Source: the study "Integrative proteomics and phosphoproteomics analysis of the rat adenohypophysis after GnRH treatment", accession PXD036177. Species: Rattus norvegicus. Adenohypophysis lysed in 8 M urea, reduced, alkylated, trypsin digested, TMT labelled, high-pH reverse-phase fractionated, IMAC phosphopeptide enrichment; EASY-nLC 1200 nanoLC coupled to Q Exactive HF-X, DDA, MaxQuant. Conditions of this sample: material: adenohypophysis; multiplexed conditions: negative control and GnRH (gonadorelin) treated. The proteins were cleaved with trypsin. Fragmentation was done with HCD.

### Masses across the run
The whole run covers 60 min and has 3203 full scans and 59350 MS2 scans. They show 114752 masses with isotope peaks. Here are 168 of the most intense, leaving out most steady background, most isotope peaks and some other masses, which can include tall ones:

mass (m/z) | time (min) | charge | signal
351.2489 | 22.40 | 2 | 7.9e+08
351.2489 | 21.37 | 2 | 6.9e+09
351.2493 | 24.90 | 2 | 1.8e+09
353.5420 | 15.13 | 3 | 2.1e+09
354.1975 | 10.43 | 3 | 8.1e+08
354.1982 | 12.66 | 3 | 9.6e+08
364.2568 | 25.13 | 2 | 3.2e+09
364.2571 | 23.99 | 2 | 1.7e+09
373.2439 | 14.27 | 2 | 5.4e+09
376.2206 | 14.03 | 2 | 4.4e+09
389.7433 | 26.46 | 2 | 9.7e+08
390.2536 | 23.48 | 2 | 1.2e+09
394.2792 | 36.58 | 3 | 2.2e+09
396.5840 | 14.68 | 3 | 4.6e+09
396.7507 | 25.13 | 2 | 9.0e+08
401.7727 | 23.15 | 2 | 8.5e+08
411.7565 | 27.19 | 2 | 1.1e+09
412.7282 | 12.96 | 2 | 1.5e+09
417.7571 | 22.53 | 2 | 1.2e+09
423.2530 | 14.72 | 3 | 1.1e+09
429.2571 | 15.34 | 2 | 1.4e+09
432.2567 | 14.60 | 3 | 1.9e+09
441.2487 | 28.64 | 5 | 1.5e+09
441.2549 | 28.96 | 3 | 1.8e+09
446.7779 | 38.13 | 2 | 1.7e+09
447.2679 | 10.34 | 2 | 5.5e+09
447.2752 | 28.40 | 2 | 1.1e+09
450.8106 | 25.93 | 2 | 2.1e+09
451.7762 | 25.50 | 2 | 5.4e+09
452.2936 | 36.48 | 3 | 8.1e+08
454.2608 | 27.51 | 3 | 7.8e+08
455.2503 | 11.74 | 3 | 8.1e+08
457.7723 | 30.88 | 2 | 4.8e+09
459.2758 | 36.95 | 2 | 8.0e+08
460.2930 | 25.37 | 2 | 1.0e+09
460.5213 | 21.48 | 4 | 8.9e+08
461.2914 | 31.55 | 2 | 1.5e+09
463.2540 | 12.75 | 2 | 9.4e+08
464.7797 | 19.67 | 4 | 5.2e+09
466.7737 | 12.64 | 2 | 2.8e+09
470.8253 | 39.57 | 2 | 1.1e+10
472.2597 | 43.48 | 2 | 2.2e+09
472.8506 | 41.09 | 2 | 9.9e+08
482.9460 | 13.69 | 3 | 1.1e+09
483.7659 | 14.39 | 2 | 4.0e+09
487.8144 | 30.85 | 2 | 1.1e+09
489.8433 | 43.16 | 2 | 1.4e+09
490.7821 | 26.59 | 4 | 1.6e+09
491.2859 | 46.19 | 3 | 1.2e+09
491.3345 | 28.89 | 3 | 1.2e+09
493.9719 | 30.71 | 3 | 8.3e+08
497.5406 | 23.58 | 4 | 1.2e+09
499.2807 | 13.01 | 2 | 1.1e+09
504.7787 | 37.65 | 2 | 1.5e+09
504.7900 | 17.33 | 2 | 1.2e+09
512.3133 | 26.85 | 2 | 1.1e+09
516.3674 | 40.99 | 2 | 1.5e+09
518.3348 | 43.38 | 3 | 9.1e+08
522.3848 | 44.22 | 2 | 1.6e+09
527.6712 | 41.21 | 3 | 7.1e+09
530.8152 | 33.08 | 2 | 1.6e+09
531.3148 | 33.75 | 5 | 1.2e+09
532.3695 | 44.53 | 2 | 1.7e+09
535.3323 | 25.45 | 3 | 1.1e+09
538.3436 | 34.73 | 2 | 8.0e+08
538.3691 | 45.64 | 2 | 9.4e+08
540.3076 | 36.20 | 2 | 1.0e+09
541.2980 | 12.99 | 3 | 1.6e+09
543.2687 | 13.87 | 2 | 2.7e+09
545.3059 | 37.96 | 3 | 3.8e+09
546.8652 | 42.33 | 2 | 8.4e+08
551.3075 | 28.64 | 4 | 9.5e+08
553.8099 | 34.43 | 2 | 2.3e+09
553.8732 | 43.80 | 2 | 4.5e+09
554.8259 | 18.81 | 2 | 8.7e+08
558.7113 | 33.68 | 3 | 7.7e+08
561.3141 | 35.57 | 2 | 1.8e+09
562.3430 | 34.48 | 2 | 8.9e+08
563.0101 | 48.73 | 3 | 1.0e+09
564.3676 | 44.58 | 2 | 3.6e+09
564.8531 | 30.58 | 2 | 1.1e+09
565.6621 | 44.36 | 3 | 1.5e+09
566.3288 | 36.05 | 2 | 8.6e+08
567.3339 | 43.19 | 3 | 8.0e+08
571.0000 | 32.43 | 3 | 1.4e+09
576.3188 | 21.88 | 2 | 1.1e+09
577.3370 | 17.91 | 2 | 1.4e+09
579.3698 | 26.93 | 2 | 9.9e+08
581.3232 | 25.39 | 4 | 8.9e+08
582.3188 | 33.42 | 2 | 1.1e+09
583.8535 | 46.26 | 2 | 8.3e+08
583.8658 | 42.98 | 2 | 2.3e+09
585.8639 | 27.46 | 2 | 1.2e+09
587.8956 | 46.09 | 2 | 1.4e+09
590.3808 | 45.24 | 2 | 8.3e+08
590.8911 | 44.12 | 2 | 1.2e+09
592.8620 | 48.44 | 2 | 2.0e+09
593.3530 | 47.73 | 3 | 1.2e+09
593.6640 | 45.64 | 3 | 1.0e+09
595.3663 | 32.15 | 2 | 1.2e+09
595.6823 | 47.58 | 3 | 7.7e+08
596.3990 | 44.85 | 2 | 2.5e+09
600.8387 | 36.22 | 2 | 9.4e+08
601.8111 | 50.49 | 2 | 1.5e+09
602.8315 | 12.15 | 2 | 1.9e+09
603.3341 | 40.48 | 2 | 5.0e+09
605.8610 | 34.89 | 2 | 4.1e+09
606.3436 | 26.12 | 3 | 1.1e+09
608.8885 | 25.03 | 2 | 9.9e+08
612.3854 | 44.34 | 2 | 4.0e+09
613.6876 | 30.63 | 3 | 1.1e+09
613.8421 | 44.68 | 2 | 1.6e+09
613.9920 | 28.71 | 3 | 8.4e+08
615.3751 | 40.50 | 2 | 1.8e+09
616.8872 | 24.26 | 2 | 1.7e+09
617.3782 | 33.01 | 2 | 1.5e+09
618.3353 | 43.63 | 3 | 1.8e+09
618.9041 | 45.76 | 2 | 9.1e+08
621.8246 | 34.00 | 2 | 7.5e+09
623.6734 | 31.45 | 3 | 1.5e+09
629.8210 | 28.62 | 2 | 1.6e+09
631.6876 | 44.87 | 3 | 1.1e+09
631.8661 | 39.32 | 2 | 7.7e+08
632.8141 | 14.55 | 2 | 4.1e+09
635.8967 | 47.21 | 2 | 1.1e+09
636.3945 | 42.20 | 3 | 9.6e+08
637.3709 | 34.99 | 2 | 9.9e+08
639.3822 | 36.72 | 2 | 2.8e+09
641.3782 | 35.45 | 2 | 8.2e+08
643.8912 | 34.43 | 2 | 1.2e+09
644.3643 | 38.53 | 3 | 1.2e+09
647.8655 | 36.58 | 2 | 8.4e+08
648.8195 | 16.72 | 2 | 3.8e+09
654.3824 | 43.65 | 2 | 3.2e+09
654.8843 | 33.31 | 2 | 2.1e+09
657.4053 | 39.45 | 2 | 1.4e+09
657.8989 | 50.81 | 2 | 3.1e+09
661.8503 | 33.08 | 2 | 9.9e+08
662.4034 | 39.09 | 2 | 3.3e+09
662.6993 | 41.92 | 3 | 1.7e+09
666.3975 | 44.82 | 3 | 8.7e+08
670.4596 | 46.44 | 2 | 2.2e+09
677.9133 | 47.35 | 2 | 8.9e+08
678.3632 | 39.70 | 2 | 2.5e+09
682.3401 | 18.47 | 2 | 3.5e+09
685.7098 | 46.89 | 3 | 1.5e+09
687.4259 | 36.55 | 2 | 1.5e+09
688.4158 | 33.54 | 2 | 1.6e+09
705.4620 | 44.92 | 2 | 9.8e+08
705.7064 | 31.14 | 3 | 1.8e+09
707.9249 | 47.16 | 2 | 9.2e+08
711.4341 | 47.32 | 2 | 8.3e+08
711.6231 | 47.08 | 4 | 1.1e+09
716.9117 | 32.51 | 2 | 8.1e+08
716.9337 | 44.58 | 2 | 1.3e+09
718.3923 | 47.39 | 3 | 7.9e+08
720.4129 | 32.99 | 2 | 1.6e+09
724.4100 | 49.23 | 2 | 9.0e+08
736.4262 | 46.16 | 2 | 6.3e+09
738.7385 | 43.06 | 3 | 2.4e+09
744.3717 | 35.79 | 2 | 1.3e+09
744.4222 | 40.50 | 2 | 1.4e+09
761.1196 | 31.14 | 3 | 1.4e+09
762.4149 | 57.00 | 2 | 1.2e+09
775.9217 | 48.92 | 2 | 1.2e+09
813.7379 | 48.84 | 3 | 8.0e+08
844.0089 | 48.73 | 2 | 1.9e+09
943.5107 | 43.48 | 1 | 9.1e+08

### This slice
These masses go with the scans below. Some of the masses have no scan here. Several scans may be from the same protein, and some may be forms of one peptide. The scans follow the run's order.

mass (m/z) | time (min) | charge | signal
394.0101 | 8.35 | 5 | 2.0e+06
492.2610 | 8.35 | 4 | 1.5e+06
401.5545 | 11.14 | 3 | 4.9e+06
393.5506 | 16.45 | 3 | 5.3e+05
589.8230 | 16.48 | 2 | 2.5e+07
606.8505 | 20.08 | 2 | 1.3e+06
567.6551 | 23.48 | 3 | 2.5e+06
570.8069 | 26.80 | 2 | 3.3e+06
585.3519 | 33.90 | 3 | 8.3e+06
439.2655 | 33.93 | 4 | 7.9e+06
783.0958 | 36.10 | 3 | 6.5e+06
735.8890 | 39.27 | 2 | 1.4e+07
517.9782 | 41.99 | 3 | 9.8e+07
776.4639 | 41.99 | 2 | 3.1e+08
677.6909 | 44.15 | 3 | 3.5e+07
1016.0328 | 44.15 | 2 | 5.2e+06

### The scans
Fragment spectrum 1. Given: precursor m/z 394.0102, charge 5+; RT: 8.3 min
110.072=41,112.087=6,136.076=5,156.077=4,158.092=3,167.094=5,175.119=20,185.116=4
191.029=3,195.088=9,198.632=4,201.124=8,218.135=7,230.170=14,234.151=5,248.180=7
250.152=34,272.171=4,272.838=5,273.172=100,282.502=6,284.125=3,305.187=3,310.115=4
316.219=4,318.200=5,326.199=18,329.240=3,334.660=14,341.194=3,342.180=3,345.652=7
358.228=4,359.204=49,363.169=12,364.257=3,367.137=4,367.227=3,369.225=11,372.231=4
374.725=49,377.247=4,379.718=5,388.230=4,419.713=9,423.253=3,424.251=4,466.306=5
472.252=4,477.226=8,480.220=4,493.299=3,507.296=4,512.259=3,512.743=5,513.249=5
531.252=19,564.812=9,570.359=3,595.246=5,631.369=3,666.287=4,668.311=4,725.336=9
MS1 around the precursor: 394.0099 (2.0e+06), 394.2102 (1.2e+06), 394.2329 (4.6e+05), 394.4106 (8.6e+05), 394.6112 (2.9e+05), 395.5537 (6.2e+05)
Explained peaks: 175.119 [y(1)] | 359.204 [y(3)] | 531.252 [y(5)] | 668.311 [y(6)] | 334.660 [y(6)++] | 725.336 [y(7)] | 363.169 [y(7)++] | 419.713 [y(8)++] | 477.226 [y(9)++] | 512.743 [y(10)++] | 358.228 [b(1)] | 326.199 [b(3)++] | 374.725 [b(4)++] | 250.152 [b(4)+++] | 423.253 [b(5)++] | 282.502 [b(5)+++] | 507.296 [b(7)++] | 564.812 [b(8)++] | 158.092 [y(1)-NH3] | 341.194 [y(3)-H2O] | 342.180 [y(3)-NH3] | 167.094 [int GH-CO] | 195.088 [int GH] | 284.125 [int PAD] | 310.115 [int HGD] | 367.137 [int GHGD] | 110.072 [imm H] | 112.087 [imm R-NH3] | 230.170 [whole tag] | 513.249 [y(10)++ isotope]
Rank 1: [TMT6plex]-QHRPPPADLGHGDPSR
Confidence: 0.99
From: Centrosomal protein 170B (Cep170b, D4A1G8)

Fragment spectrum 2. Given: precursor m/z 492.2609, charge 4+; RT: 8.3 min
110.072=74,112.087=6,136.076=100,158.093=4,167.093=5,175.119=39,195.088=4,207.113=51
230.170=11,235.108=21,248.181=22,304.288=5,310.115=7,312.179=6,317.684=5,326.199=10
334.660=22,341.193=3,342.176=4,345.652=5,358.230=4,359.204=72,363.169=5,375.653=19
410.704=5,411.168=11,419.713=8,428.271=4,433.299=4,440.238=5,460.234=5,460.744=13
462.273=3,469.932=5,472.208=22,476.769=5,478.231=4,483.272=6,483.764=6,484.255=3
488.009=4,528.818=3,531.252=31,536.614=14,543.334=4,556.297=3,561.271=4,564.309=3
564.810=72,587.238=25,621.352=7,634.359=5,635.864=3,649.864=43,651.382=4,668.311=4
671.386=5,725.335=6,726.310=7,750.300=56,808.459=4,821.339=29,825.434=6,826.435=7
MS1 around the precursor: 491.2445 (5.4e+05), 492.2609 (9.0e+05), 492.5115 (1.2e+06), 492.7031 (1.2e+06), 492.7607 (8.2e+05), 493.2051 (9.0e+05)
Same neutral mass as scan 1, in a different charge state and at about the same time. The peaks in common include scan 1's y(1), y(3), y(5), y(6), y(6)++, y(7), y(7)++ and y(8)++.
Explained peaks: 175.119 [y(1)] | 359.204 [y(3)] | 531.252 [y(5)] | 668.311 [y(6)] | 334.660 [y(6)++] | 725.335 [y(7)] | 363.169 [y(7)++] | 419.713 [y(8)++] | 561.271 [y(11)++] | 358.230 [b(1)] | 326.199 [b(3)++] | 564.810 [b(8)++] | 621.352 [b(9)++] | 649.864 [b(10)++] | 536.614 [b(13)+++] | 158.093 [y(1)-NH3] | 341.193 [y(3)-H2O] | 342.176 [y(3)-NH3] | 410.704 [y(8)-H2O++] | 634.359 [b(3)-NH3] | 317.684 [b(3)-NH3++] | 556.297 [b(8)-NH3++] | 488.009 [p-NH3++++] | 167.093 [int GH-CO] | 195.088 [int GH] | 310.115 [int HGD] | 478.231 [int PPPAD] | 110.072 [imm H] | 112.087 [imm R-NH3] | 230.170 [whole tag]
Rank 1: [TMT6plex]-QHRPPPADLGHGDPSR
Confidence: 0.99
From: Centrosomal protein 170B (Cep170b, D4A1G8)

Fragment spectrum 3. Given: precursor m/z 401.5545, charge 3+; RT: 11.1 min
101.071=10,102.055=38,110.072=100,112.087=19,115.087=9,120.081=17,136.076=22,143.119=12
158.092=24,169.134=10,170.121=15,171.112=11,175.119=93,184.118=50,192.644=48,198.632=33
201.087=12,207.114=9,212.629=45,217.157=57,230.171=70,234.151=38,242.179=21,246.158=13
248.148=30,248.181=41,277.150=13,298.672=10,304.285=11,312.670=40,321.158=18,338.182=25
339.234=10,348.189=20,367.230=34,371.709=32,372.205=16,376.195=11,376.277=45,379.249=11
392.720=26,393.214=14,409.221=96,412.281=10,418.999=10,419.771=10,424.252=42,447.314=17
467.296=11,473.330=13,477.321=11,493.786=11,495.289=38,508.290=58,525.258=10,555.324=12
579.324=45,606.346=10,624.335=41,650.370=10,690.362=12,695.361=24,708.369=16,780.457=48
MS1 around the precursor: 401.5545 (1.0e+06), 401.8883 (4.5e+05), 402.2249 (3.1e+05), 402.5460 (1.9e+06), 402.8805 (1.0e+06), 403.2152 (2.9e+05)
Explained peaks: 175.119 [y(1)] | 338.182 [y(2)] | 409.221 [y(3)] | 508.290 [y(4)] | 579.324 [y(5)] | 708.369 [y(6)] | 367.230 [b(1)] | 184.118 [b(1)++] | 424.252 [b(2)] | 212.629 [b(2)++] | 495.289 [b(3)] | 248.148 [b(3)++] | 624.335 [b(4)] | 312.670 [b(4)++] | 348.189 [b(5)++] | 158.092 [y(1)-NH3] | 321.158 [y(2)-NH3] | 690.362 [y(6)-H2O] | 339.234 [a(1)] | 467.296 [a(3)] | 143.119 [int AV-CO] | 171.112 [int AV] | 201.087 [int AE] | 102.055 [imm E] | 110.072 [imm H] | 112.087 [imm R-NH3] | 136.076 [imm Y] | 230.171 [whole tag]
Rank 1: [TMT6plex]-HGAEAVAYR
Confidence: 0.99
From: Centrosomal protein 170B (Cep170b, D4A1G8)

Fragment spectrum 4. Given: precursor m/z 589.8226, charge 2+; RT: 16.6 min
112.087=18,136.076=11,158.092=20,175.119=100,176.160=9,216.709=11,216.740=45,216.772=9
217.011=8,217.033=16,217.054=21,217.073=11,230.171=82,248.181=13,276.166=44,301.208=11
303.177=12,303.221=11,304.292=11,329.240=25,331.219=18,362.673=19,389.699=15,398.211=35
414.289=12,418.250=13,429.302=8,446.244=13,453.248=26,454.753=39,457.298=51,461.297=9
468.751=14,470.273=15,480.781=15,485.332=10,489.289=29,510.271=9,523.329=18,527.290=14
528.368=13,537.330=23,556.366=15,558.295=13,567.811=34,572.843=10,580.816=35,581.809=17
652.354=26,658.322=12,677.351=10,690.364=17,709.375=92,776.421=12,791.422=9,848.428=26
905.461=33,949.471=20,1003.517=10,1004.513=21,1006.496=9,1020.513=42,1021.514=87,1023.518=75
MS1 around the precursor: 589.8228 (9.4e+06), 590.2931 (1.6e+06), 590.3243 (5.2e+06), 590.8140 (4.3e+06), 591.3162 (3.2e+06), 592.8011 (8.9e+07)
Explained peaks: 175.119 [y(1)] | 276.166 [y(2)] | 470.273 [y(4)] | 527.290 [y(5)] | 690.364 [y(6)] | 848.428 [y(8)] | 331.219 [b(1)] | 418.250 [b(2)] | 489.289 [b(3)] | 652.354 [b(4)] | 709.375 [b(5)] | 1004.513 [b(8)] | 158.092 [y(1)-NH3] | 453.248 [y(4)-NH3] | 510.271 [y(5)-NH3] | 303.221 [a(1)] | 461.297 [a(3)] | 580.816 [p-H2O++] | 112.087 [imm R-NH3] | 136.076 [imm Y] | 230.171 [whole tag]
Rank 1: [TMT6plex]-TSAYGPPTR
Confidence: 0.99
From: WW domain-binding protein 11 (Wbp11, Q5PQQ2)
Looks chimeric with: [TMT6plex]-C[Carbamidomethyl]TVSVETR (2+, m/z 590.82): 677.351 [b(4)] | 776.421 [b(5)] | 791.422 [y(7)] | 905.461 [b(6)]

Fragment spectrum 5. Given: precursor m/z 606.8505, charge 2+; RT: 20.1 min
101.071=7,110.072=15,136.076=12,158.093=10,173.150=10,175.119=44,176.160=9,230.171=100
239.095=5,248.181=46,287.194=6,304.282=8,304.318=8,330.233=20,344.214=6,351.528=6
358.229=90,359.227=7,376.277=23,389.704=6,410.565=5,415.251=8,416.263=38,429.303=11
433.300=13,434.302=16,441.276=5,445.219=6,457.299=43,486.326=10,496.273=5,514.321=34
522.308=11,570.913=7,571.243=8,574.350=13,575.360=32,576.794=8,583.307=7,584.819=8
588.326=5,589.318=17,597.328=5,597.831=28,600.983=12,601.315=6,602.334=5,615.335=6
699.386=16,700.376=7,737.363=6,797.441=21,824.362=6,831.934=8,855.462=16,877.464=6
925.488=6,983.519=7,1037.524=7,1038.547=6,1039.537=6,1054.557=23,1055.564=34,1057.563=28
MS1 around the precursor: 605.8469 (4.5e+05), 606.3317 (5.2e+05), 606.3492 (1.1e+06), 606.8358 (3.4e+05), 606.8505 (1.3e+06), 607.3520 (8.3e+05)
Explained peaks: 175.119 [y(1)] | 416.263 [y(3)] | 602.334 [y(5)] | 699.386 [y(6)] | 855.462 [y(8)] | 358.229 [b(1)] | 415.251 [b(2)] | 514.321 [b(3)] | 797.441 [b(6)] | 925.488 [b(7)] | 158.093 [y(1)-NH3] | 330.233 [a(1)] | 486.326 [a(3)] | 101.071 [imm Q] | 230.171 [whole tag]
Rank 1: [TMT6plex]-QGVPADQLR
Confidence: 0.99
From: E3 ubiquitin-protein ligase parkin (Prkn, Q9JK66)

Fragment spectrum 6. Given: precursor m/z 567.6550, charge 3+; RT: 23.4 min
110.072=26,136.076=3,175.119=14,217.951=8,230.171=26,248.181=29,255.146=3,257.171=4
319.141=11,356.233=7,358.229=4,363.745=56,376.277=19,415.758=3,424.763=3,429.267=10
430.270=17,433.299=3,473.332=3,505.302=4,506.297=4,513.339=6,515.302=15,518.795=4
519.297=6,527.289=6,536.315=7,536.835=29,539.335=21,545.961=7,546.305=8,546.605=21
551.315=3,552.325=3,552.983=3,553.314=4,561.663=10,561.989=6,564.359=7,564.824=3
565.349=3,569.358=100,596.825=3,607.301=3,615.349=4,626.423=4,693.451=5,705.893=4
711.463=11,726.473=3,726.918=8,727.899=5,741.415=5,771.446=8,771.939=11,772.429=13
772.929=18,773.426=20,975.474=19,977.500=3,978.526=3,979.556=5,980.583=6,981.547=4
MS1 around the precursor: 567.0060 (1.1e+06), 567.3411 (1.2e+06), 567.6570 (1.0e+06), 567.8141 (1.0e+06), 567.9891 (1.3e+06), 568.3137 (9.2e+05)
Explained peaks: 175.119 [y(1)] | 363.745 [y(4)++] | 358.229 [b(2)] | 429.267 [b(3)] | 615.349 [b(4)] | 975.474 [b(8)] | 255.146 [y(2)-NH3] | 230.171 [whole tag]
Rank 1: [TMT6plex]-GAAWSGTDPK[TMT6plex]PR
Confidence: 0.90
From: Carbohydrate sulfotransferase (Chst14, B2GV63)

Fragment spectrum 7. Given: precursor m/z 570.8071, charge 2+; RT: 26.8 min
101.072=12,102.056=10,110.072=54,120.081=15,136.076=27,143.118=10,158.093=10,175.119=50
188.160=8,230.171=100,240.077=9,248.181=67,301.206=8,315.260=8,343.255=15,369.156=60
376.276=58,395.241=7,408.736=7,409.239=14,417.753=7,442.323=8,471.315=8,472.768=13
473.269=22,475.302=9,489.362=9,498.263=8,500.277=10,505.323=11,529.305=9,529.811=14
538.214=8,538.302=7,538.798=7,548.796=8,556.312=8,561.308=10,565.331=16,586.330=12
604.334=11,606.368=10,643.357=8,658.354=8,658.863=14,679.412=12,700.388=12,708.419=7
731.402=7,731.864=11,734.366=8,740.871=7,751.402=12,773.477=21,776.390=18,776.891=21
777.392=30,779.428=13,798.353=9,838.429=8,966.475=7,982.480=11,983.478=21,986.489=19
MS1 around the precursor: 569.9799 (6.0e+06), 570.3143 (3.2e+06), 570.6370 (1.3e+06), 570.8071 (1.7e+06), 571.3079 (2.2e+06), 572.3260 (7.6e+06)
Explained peaks: 175.119 [y(1)] | 798.353 [y(6)] | 343.255 [b(1)] | 604.334 [b(3)] | 751.402 [b(4)] | 838.429 [b(5)] | 158.093 [y(1)-NH3] | 586.330 [b(3)-H2O] | 315.260 [a(1)] | 101.072 [imm Q] | 120.081 [imm F] | 230.171 [whole tag]
Rank 1: [TMT6plex]-LC[Carbamidomethyl]TFSQR
Confidence: 0.90
From: TBC1 domain family member 7 (Tbc1d7, A0ABK0M1L8)

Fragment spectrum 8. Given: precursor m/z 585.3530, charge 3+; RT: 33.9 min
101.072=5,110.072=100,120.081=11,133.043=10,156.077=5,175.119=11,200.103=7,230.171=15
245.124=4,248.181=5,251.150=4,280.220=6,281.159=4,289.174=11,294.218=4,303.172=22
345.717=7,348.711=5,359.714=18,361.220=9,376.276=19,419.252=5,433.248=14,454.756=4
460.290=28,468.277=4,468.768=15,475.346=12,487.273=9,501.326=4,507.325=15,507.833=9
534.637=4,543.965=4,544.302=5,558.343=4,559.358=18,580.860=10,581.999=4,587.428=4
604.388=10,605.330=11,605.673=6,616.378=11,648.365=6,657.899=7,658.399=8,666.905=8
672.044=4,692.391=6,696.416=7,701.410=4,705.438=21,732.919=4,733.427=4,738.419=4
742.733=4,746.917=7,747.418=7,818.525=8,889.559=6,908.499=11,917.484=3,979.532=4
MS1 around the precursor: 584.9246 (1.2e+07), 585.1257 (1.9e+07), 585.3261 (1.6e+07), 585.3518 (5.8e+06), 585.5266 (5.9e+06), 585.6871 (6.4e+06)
Explained peaks: 376.276 [y(1)] | 475.346 [y(2)] | 604.388 [y(3)] | 705.438 [y(4)] | 818.525 [y(5)] | 889.559 [y(6)] | 468.277 [b(2)] | 303.172 [b(3)++] | 359.714 [b(4)++] | 433.248 [b(5)++] | 468.768 [b(6)++] | 251.150 [int HL] | 110.072 [imm H] | 120.081 [imm F] | 230.171 [whole tag]
Rank 1: [TMT6plex]-HTHLFALTEVK[TMT6plex]
Confidence: 0.99
From: T-kininogen 2 (P08932)

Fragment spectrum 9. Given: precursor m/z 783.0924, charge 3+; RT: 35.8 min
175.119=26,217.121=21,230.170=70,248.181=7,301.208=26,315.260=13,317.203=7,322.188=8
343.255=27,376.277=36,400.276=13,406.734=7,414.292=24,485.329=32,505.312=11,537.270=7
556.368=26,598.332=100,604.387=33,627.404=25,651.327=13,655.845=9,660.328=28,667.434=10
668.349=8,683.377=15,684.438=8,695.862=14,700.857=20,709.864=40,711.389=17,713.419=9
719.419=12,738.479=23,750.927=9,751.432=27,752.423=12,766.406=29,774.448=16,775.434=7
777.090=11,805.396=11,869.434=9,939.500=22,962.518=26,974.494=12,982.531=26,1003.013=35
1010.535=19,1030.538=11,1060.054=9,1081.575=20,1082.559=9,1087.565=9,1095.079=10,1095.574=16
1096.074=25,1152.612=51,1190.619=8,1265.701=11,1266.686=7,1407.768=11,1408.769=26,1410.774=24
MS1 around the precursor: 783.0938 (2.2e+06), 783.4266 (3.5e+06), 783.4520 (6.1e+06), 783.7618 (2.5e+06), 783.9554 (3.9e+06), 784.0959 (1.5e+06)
Explained peaks: 175.119 [y(1)] | 406.734 [y(8)++] | 982.531 [y(10)] | 598.332 [y(12)++] | 655.845 [y(13)++] | 805.396 [y(16)++] | 869.434 [y(18)++] | 974.494 [y(20)++] | 1003.013 [y(21)++] | 343.255 [b(1)] | 400.276 [b(2)] | 667.434 [b(5)] | 738.479 [b(6)] | 1152.612 [b(10)] | 683.377 [b(12)++] | 1030.538 [b(20)++] | 315.260 [a(1)] | 777.090 [p-H2O+++] | 230.170 [whole tag]
Rank 1: [TMT6plex]-LGPLGAP[Oxidation]GEDGRP[Oxidation]GPP[Oxidation]GSIGIR
Confidence: 0.70
Other candidates: another sequence or form - 0.30
From: Collagen type V alpha 2 chain (Col5a2, A0ABK0LY08), if the peptide is right

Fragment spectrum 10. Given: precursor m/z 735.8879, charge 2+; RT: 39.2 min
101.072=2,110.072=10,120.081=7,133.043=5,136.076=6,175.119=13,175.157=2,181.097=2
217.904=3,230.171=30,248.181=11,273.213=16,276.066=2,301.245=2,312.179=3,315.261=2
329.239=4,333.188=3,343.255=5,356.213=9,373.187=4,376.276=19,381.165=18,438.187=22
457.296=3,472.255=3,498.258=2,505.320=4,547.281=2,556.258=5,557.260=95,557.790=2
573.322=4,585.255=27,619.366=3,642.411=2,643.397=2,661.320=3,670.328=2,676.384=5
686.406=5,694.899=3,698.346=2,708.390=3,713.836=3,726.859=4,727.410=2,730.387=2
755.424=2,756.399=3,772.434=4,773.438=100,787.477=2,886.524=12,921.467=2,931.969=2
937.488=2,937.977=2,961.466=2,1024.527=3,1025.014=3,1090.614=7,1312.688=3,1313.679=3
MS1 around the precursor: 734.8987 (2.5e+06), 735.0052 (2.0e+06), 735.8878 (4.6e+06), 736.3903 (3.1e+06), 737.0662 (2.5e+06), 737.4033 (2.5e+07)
Explained peaks: 376.276 [y(1)] | 505.320 [y(2)] | 619.366 [y(3)] | 676.384 [y(4)] | 773.438 [y(5)] | 886.524 [y(6)] | 1090.614 [y(8)] | 381.165 [b(1)] | 438.187 [b(2)] | 585.255 [b(3)] | 698.346 [b(4)] | 755.424 [y(5)-H2O] | 557.260 [a(3)] | 120.081 [imm F] | 230.171 [whole tag]
Rank 1: [TMT6plex]-C[Trioxidation]GFLPGNEK[TMT6plex]
Confidence: 0.90
From: Proteasome activator complex subunit 2 (Psme2, Q63798)

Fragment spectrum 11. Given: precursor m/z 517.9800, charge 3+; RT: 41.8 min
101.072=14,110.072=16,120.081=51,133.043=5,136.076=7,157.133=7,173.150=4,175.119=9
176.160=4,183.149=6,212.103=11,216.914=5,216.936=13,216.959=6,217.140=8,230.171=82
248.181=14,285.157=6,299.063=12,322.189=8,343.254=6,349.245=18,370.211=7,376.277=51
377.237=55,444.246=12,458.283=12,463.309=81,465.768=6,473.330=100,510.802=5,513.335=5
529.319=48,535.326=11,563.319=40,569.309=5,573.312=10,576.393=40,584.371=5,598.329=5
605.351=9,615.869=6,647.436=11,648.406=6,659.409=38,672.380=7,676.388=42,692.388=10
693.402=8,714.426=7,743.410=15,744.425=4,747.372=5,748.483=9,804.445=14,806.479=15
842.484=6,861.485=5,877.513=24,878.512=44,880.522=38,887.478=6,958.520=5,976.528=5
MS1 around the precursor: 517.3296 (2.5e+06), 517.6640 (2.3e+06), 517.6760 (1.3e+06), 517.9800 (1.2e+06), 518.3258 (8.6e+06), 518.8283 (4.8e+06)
Explained peaks: 376.277 [y(1)] | 463.309 [y(2)] | 576.393 [y(3)] | 647.436 [y(4)] | 748.483 [y(5)] | 458.283 [b(2)] | 529.319 [b(3)] | 676.388 [b(4)] | 804.445 [b(5)] | 976.528 [b(7)] | 887.478 [b(6)-H2O] | 958.520 [b(7)-H2O] | 101.072 [imm Q] | 120.081 [imm F] | 230.171 [whole tag]
Rank 1: [TMT6plex]-VEAFQTAISK[TMT6plex]
Confidence: 0.99
From: Proteasome activator complex subunit 2 (Psme2, Q63798)

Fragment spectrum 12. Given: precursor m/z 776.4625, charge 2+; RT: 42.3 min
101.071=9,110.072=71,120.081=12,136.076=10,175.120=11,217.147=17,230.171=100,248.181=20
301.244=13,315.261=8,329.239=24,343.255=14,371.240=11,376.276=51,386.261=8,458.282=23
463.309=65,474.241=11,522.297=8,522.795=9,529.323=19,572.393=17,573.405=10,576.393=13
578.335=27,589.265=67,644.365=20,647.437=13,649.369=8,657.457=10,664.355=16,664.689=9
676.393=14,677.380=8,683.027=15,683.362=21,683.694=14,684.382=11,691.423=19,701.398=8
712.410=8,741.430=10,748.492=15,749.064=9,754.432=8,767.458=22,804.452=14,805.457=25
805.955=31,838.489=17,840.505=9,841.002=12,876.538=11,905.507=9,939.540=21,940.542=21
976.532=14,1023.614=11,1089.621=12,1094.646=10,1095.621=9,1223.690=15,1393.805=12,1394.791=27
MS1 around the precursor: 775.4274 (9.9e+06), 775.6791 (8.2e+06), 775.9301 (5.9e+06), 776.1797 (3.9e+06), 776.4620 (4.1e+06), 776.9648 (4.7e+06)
Same neutral mass as scan 11, in a different charge state. Recurring here: scan 11's b(4), b(5), b(7), y(1), y(2), y(3), y(4) and y(5).
Explained peaks: 376.276 [y(1)] | 463.309 [y(2)] | 576.393 [y(3)] | 647.437 [y(4)] | 748.492 [y(5)] | 876.538 [y(6)] | 1023.614 [y(7)] | 1094.646 [y(8)] | 1223.690 [y(9)] | 329.239 [b(1)] | 458.282 [b(2)] | 529.323 [b(3)] | 676.393 [b(4)] | 804.452 [b(5)] | 905.507 [b(6)] | 976.532 [b(7)] | 1089.621 [b(8)] | 301.244 [a(1)] | 767.458 [p-H2O++] | 101.071 [imm Q] | 120.081 [imm F] | 230.171 [whole tag]
Rank 1: [TMT6plex]-VEAFQTAISK[TMT6plex]
Confidence: 0.99
From: Proteasome activator complex subunit 2 (Psme2, Q63798)
Looks chimeric with: [TMT6plex]-EDDPK[TMT6plex]PVGALAGHQDGITFIDSK[TMT6plex] (4+, m/z 775.18): 474.241 [b(2)] | 578.335 [y(3)] | 691.423 [y(4)] | 838.489 [y(5)] | 939.540 [y(6)]

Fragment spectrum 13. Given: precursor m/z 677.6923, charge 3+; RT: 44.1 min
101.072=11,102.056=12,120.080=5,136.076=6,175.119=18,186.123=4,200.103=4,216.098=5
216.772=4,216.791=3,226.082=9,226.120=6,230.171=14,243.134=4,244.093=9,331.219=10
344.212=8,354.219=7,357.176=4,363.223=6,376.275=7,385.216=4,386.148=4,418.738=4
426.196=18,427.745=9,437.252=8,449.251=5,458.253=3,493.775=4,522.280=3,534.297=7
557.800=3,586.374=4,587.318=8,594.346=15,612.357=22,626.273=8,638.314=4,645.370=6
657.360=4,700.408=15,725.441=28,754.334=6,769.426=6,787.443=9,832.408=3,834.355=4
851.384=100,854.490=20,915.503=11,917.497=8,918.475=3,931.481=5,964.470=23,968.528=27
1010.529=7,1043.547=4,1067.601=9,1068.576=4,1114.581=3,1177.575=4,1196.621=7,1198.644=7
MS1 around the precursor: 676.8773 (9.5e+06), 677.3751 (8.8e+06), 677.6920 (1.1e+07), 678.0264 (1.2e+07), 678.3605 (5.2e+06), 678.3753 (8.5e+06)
Explained peaks: 175.119 [y(1)] | 626.273 [y(4)] | 754.334 [y(5)] | 851.384 [y(6)] | 426.196 [y(6)++] | 964.470 [y(7)] | 1177.575 [y(9)] | 331.219 [b(1)] | 612.357 [b(4)] | 725.441 [b(5)] | 854.490 [b(6)] | 968.528 [b(7)] | 1067.601 [b(8)] | 834.355 [y(6)-NH3] | 594.346 [b(4)-H2O] | 216.098 [int EN-CO] | 226.082 [int EN-H2O] | 226.120 [int PQ] | 243.134 [int LE] | 244.093 [int EN] | 357.176 [int LEN] | 386.148 [int PQC[Carbamidomethyl]] | 638.314 [int PPSLEN] | 101.072 [imm Q] | 102.056 [imm E] | 136.076 [imm Y] | 230.171 [whole tag]
Rank 1: [TMT6plex]-TPPSLENVLPQC[Carbamidomethyl]YQR
Confidence: 0.99
From: Zinc transporter 7 (Slc30a7, Q5BJM8)

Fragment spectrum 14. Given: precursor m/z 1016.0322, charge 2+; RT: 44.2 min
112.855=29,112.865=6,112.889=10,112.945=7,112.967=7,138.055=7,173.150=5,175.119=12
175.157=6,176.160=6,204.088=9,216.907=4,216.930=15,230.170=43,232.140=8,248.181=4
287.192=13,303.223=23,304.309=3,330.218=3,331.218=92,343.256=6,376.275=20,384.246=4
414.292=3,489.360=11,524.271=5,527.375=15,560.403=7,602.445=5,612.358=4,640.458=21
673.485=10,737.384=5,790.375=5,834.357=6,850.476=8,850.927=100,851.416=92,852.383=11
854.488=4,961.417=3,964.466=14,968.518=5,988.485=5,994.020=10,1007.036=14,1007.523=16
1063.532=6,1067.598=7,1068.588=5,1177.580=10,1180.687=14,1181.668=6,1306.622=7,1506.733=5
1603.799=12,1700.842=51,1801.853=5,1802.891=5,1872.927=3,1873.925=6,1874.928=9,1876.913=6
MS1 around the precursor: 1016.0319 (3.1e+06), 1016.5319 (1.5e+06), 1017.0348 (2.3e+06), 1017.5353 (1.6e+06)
Same neutral mass as scan 13, in a different charge state and at about the same time. The peaks in common include scan 13's b(1), b(4), b(6), b(7), b(8), y(1), y(7) and y(9).
Explained peaks: 175.119 [y(1)] | 964.466 [y(7)] | 1063.532 [y(8)] | 1177.580 [y(9)] | 1306.622 [y(10)] | 1506.733 [y(12)] | 1603.799 [y(13)] | 1700.842 [y(14)] | 850.927 [y(14)++] | 331.218 [b(1)] | 612.358 [b(4)] | 854.488 [b(6)] | 968.518 [b(7)] | 1067.598 [b(8)] | 1180.687 [b(9)] | 834.357 [y(6)-NH3] | 303.223 [a(1)] | 1007.036 [p-H2O++] | 1007.523 [p-NH3++] | 524.271 [int PPSLE] | 230.170 [whole tag]
Rank 1: [TMT6plex]-TPPSLENVLPQC[Carbamidomethyl]YQR
Confidence: 0.99
From: Zinc transporter 7 (Slc30a7, Q5BJM8)

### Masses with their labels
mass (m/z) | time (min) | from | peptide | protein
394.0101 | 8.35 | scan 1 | [TMT6plex]-QHRPPPADLGHGDPSR | Cep170b
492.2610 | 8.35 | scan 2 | [TMT6plex]-QHRPPPADLGHGDPSR | Cep170b
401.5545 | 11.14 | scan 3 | [TMT6plex]-HGAEAVAYR | Cep170b
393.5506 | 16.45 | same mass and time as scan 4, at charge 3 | [TMT6plex]-TSAYGPPTR | Wbp11
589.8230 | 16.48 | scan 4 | [TMT6plex]-TSAYGPPTR | Wbp11
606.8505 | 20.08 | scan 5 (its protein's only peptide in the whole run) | [TMT6plex]-QGVPADQLR | Prkn (rests on one peptide)
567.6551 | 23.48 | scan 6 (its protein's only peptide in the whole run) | [TMT6plex]-GAAWSGTDPK[TMT6plex]PR | Chst14 (rests on one peptide)
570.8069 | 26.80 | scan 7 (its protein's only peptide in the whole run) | [TMT6plex]-LC[Carbamidomethyl]TFSQR | Tbc1d7 (rests on one peptide)
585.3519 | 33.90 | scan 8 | [TMT6plex]-HTHLFALTEVK[TMT6plex] | T-kininogen 2 (P08932)
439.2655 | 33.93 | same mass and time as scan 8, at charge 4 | [TMT6plex]-HTHLFALTEVK[TMT6plex] | T-kininogen 2 (P08932)
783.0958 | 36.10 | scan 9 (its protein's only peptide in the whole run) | [TMT6plex]-LGPLGAP[Oxidation]GEDGRP[Oxidation]GPP[Oxidation]GSIGIR (uncertain) | Col5a2, if the peptide is right (rests on one peptide)
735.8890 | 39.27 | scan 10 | [TMT6plex]-C[Trioxidation]GFLPGNEK[TMT6plex] | Psme2
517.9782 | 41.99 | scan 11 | [TMT6plex]-VEAFQTAISK[TMT6plex] | Psme2
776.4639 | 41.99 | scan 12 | [TMT6plex]-VEAFQTAISK[TMT6plex] | Psme2
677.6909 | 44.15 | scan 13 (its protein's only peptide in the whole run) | [TMT6plex]-TPPSLENVLPQC[Carbamidomethyl]YQR | Slc30a7 (rests on one peptide)
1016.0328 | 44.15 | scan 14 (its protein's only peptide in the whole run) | [TMT6plex]-TPPSLENVLPQC[Carbamidomethyl]YQR | Slc30a7 (rests on one peptide)

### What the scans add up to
- Scans 1, 2 and 3: 2 peptides of Centrosomal protein 170B (Cep170b, D4A1G8). These scans cover residues 155-163 and 1004-1019 of its 1575 residues.
- Scans 10, 11 and 12: 2 peptides of Proteasome activator complex subunit 2 (Psme2, Q63798). These scans cover residues 90-98 and 156-165 of its 238 residues.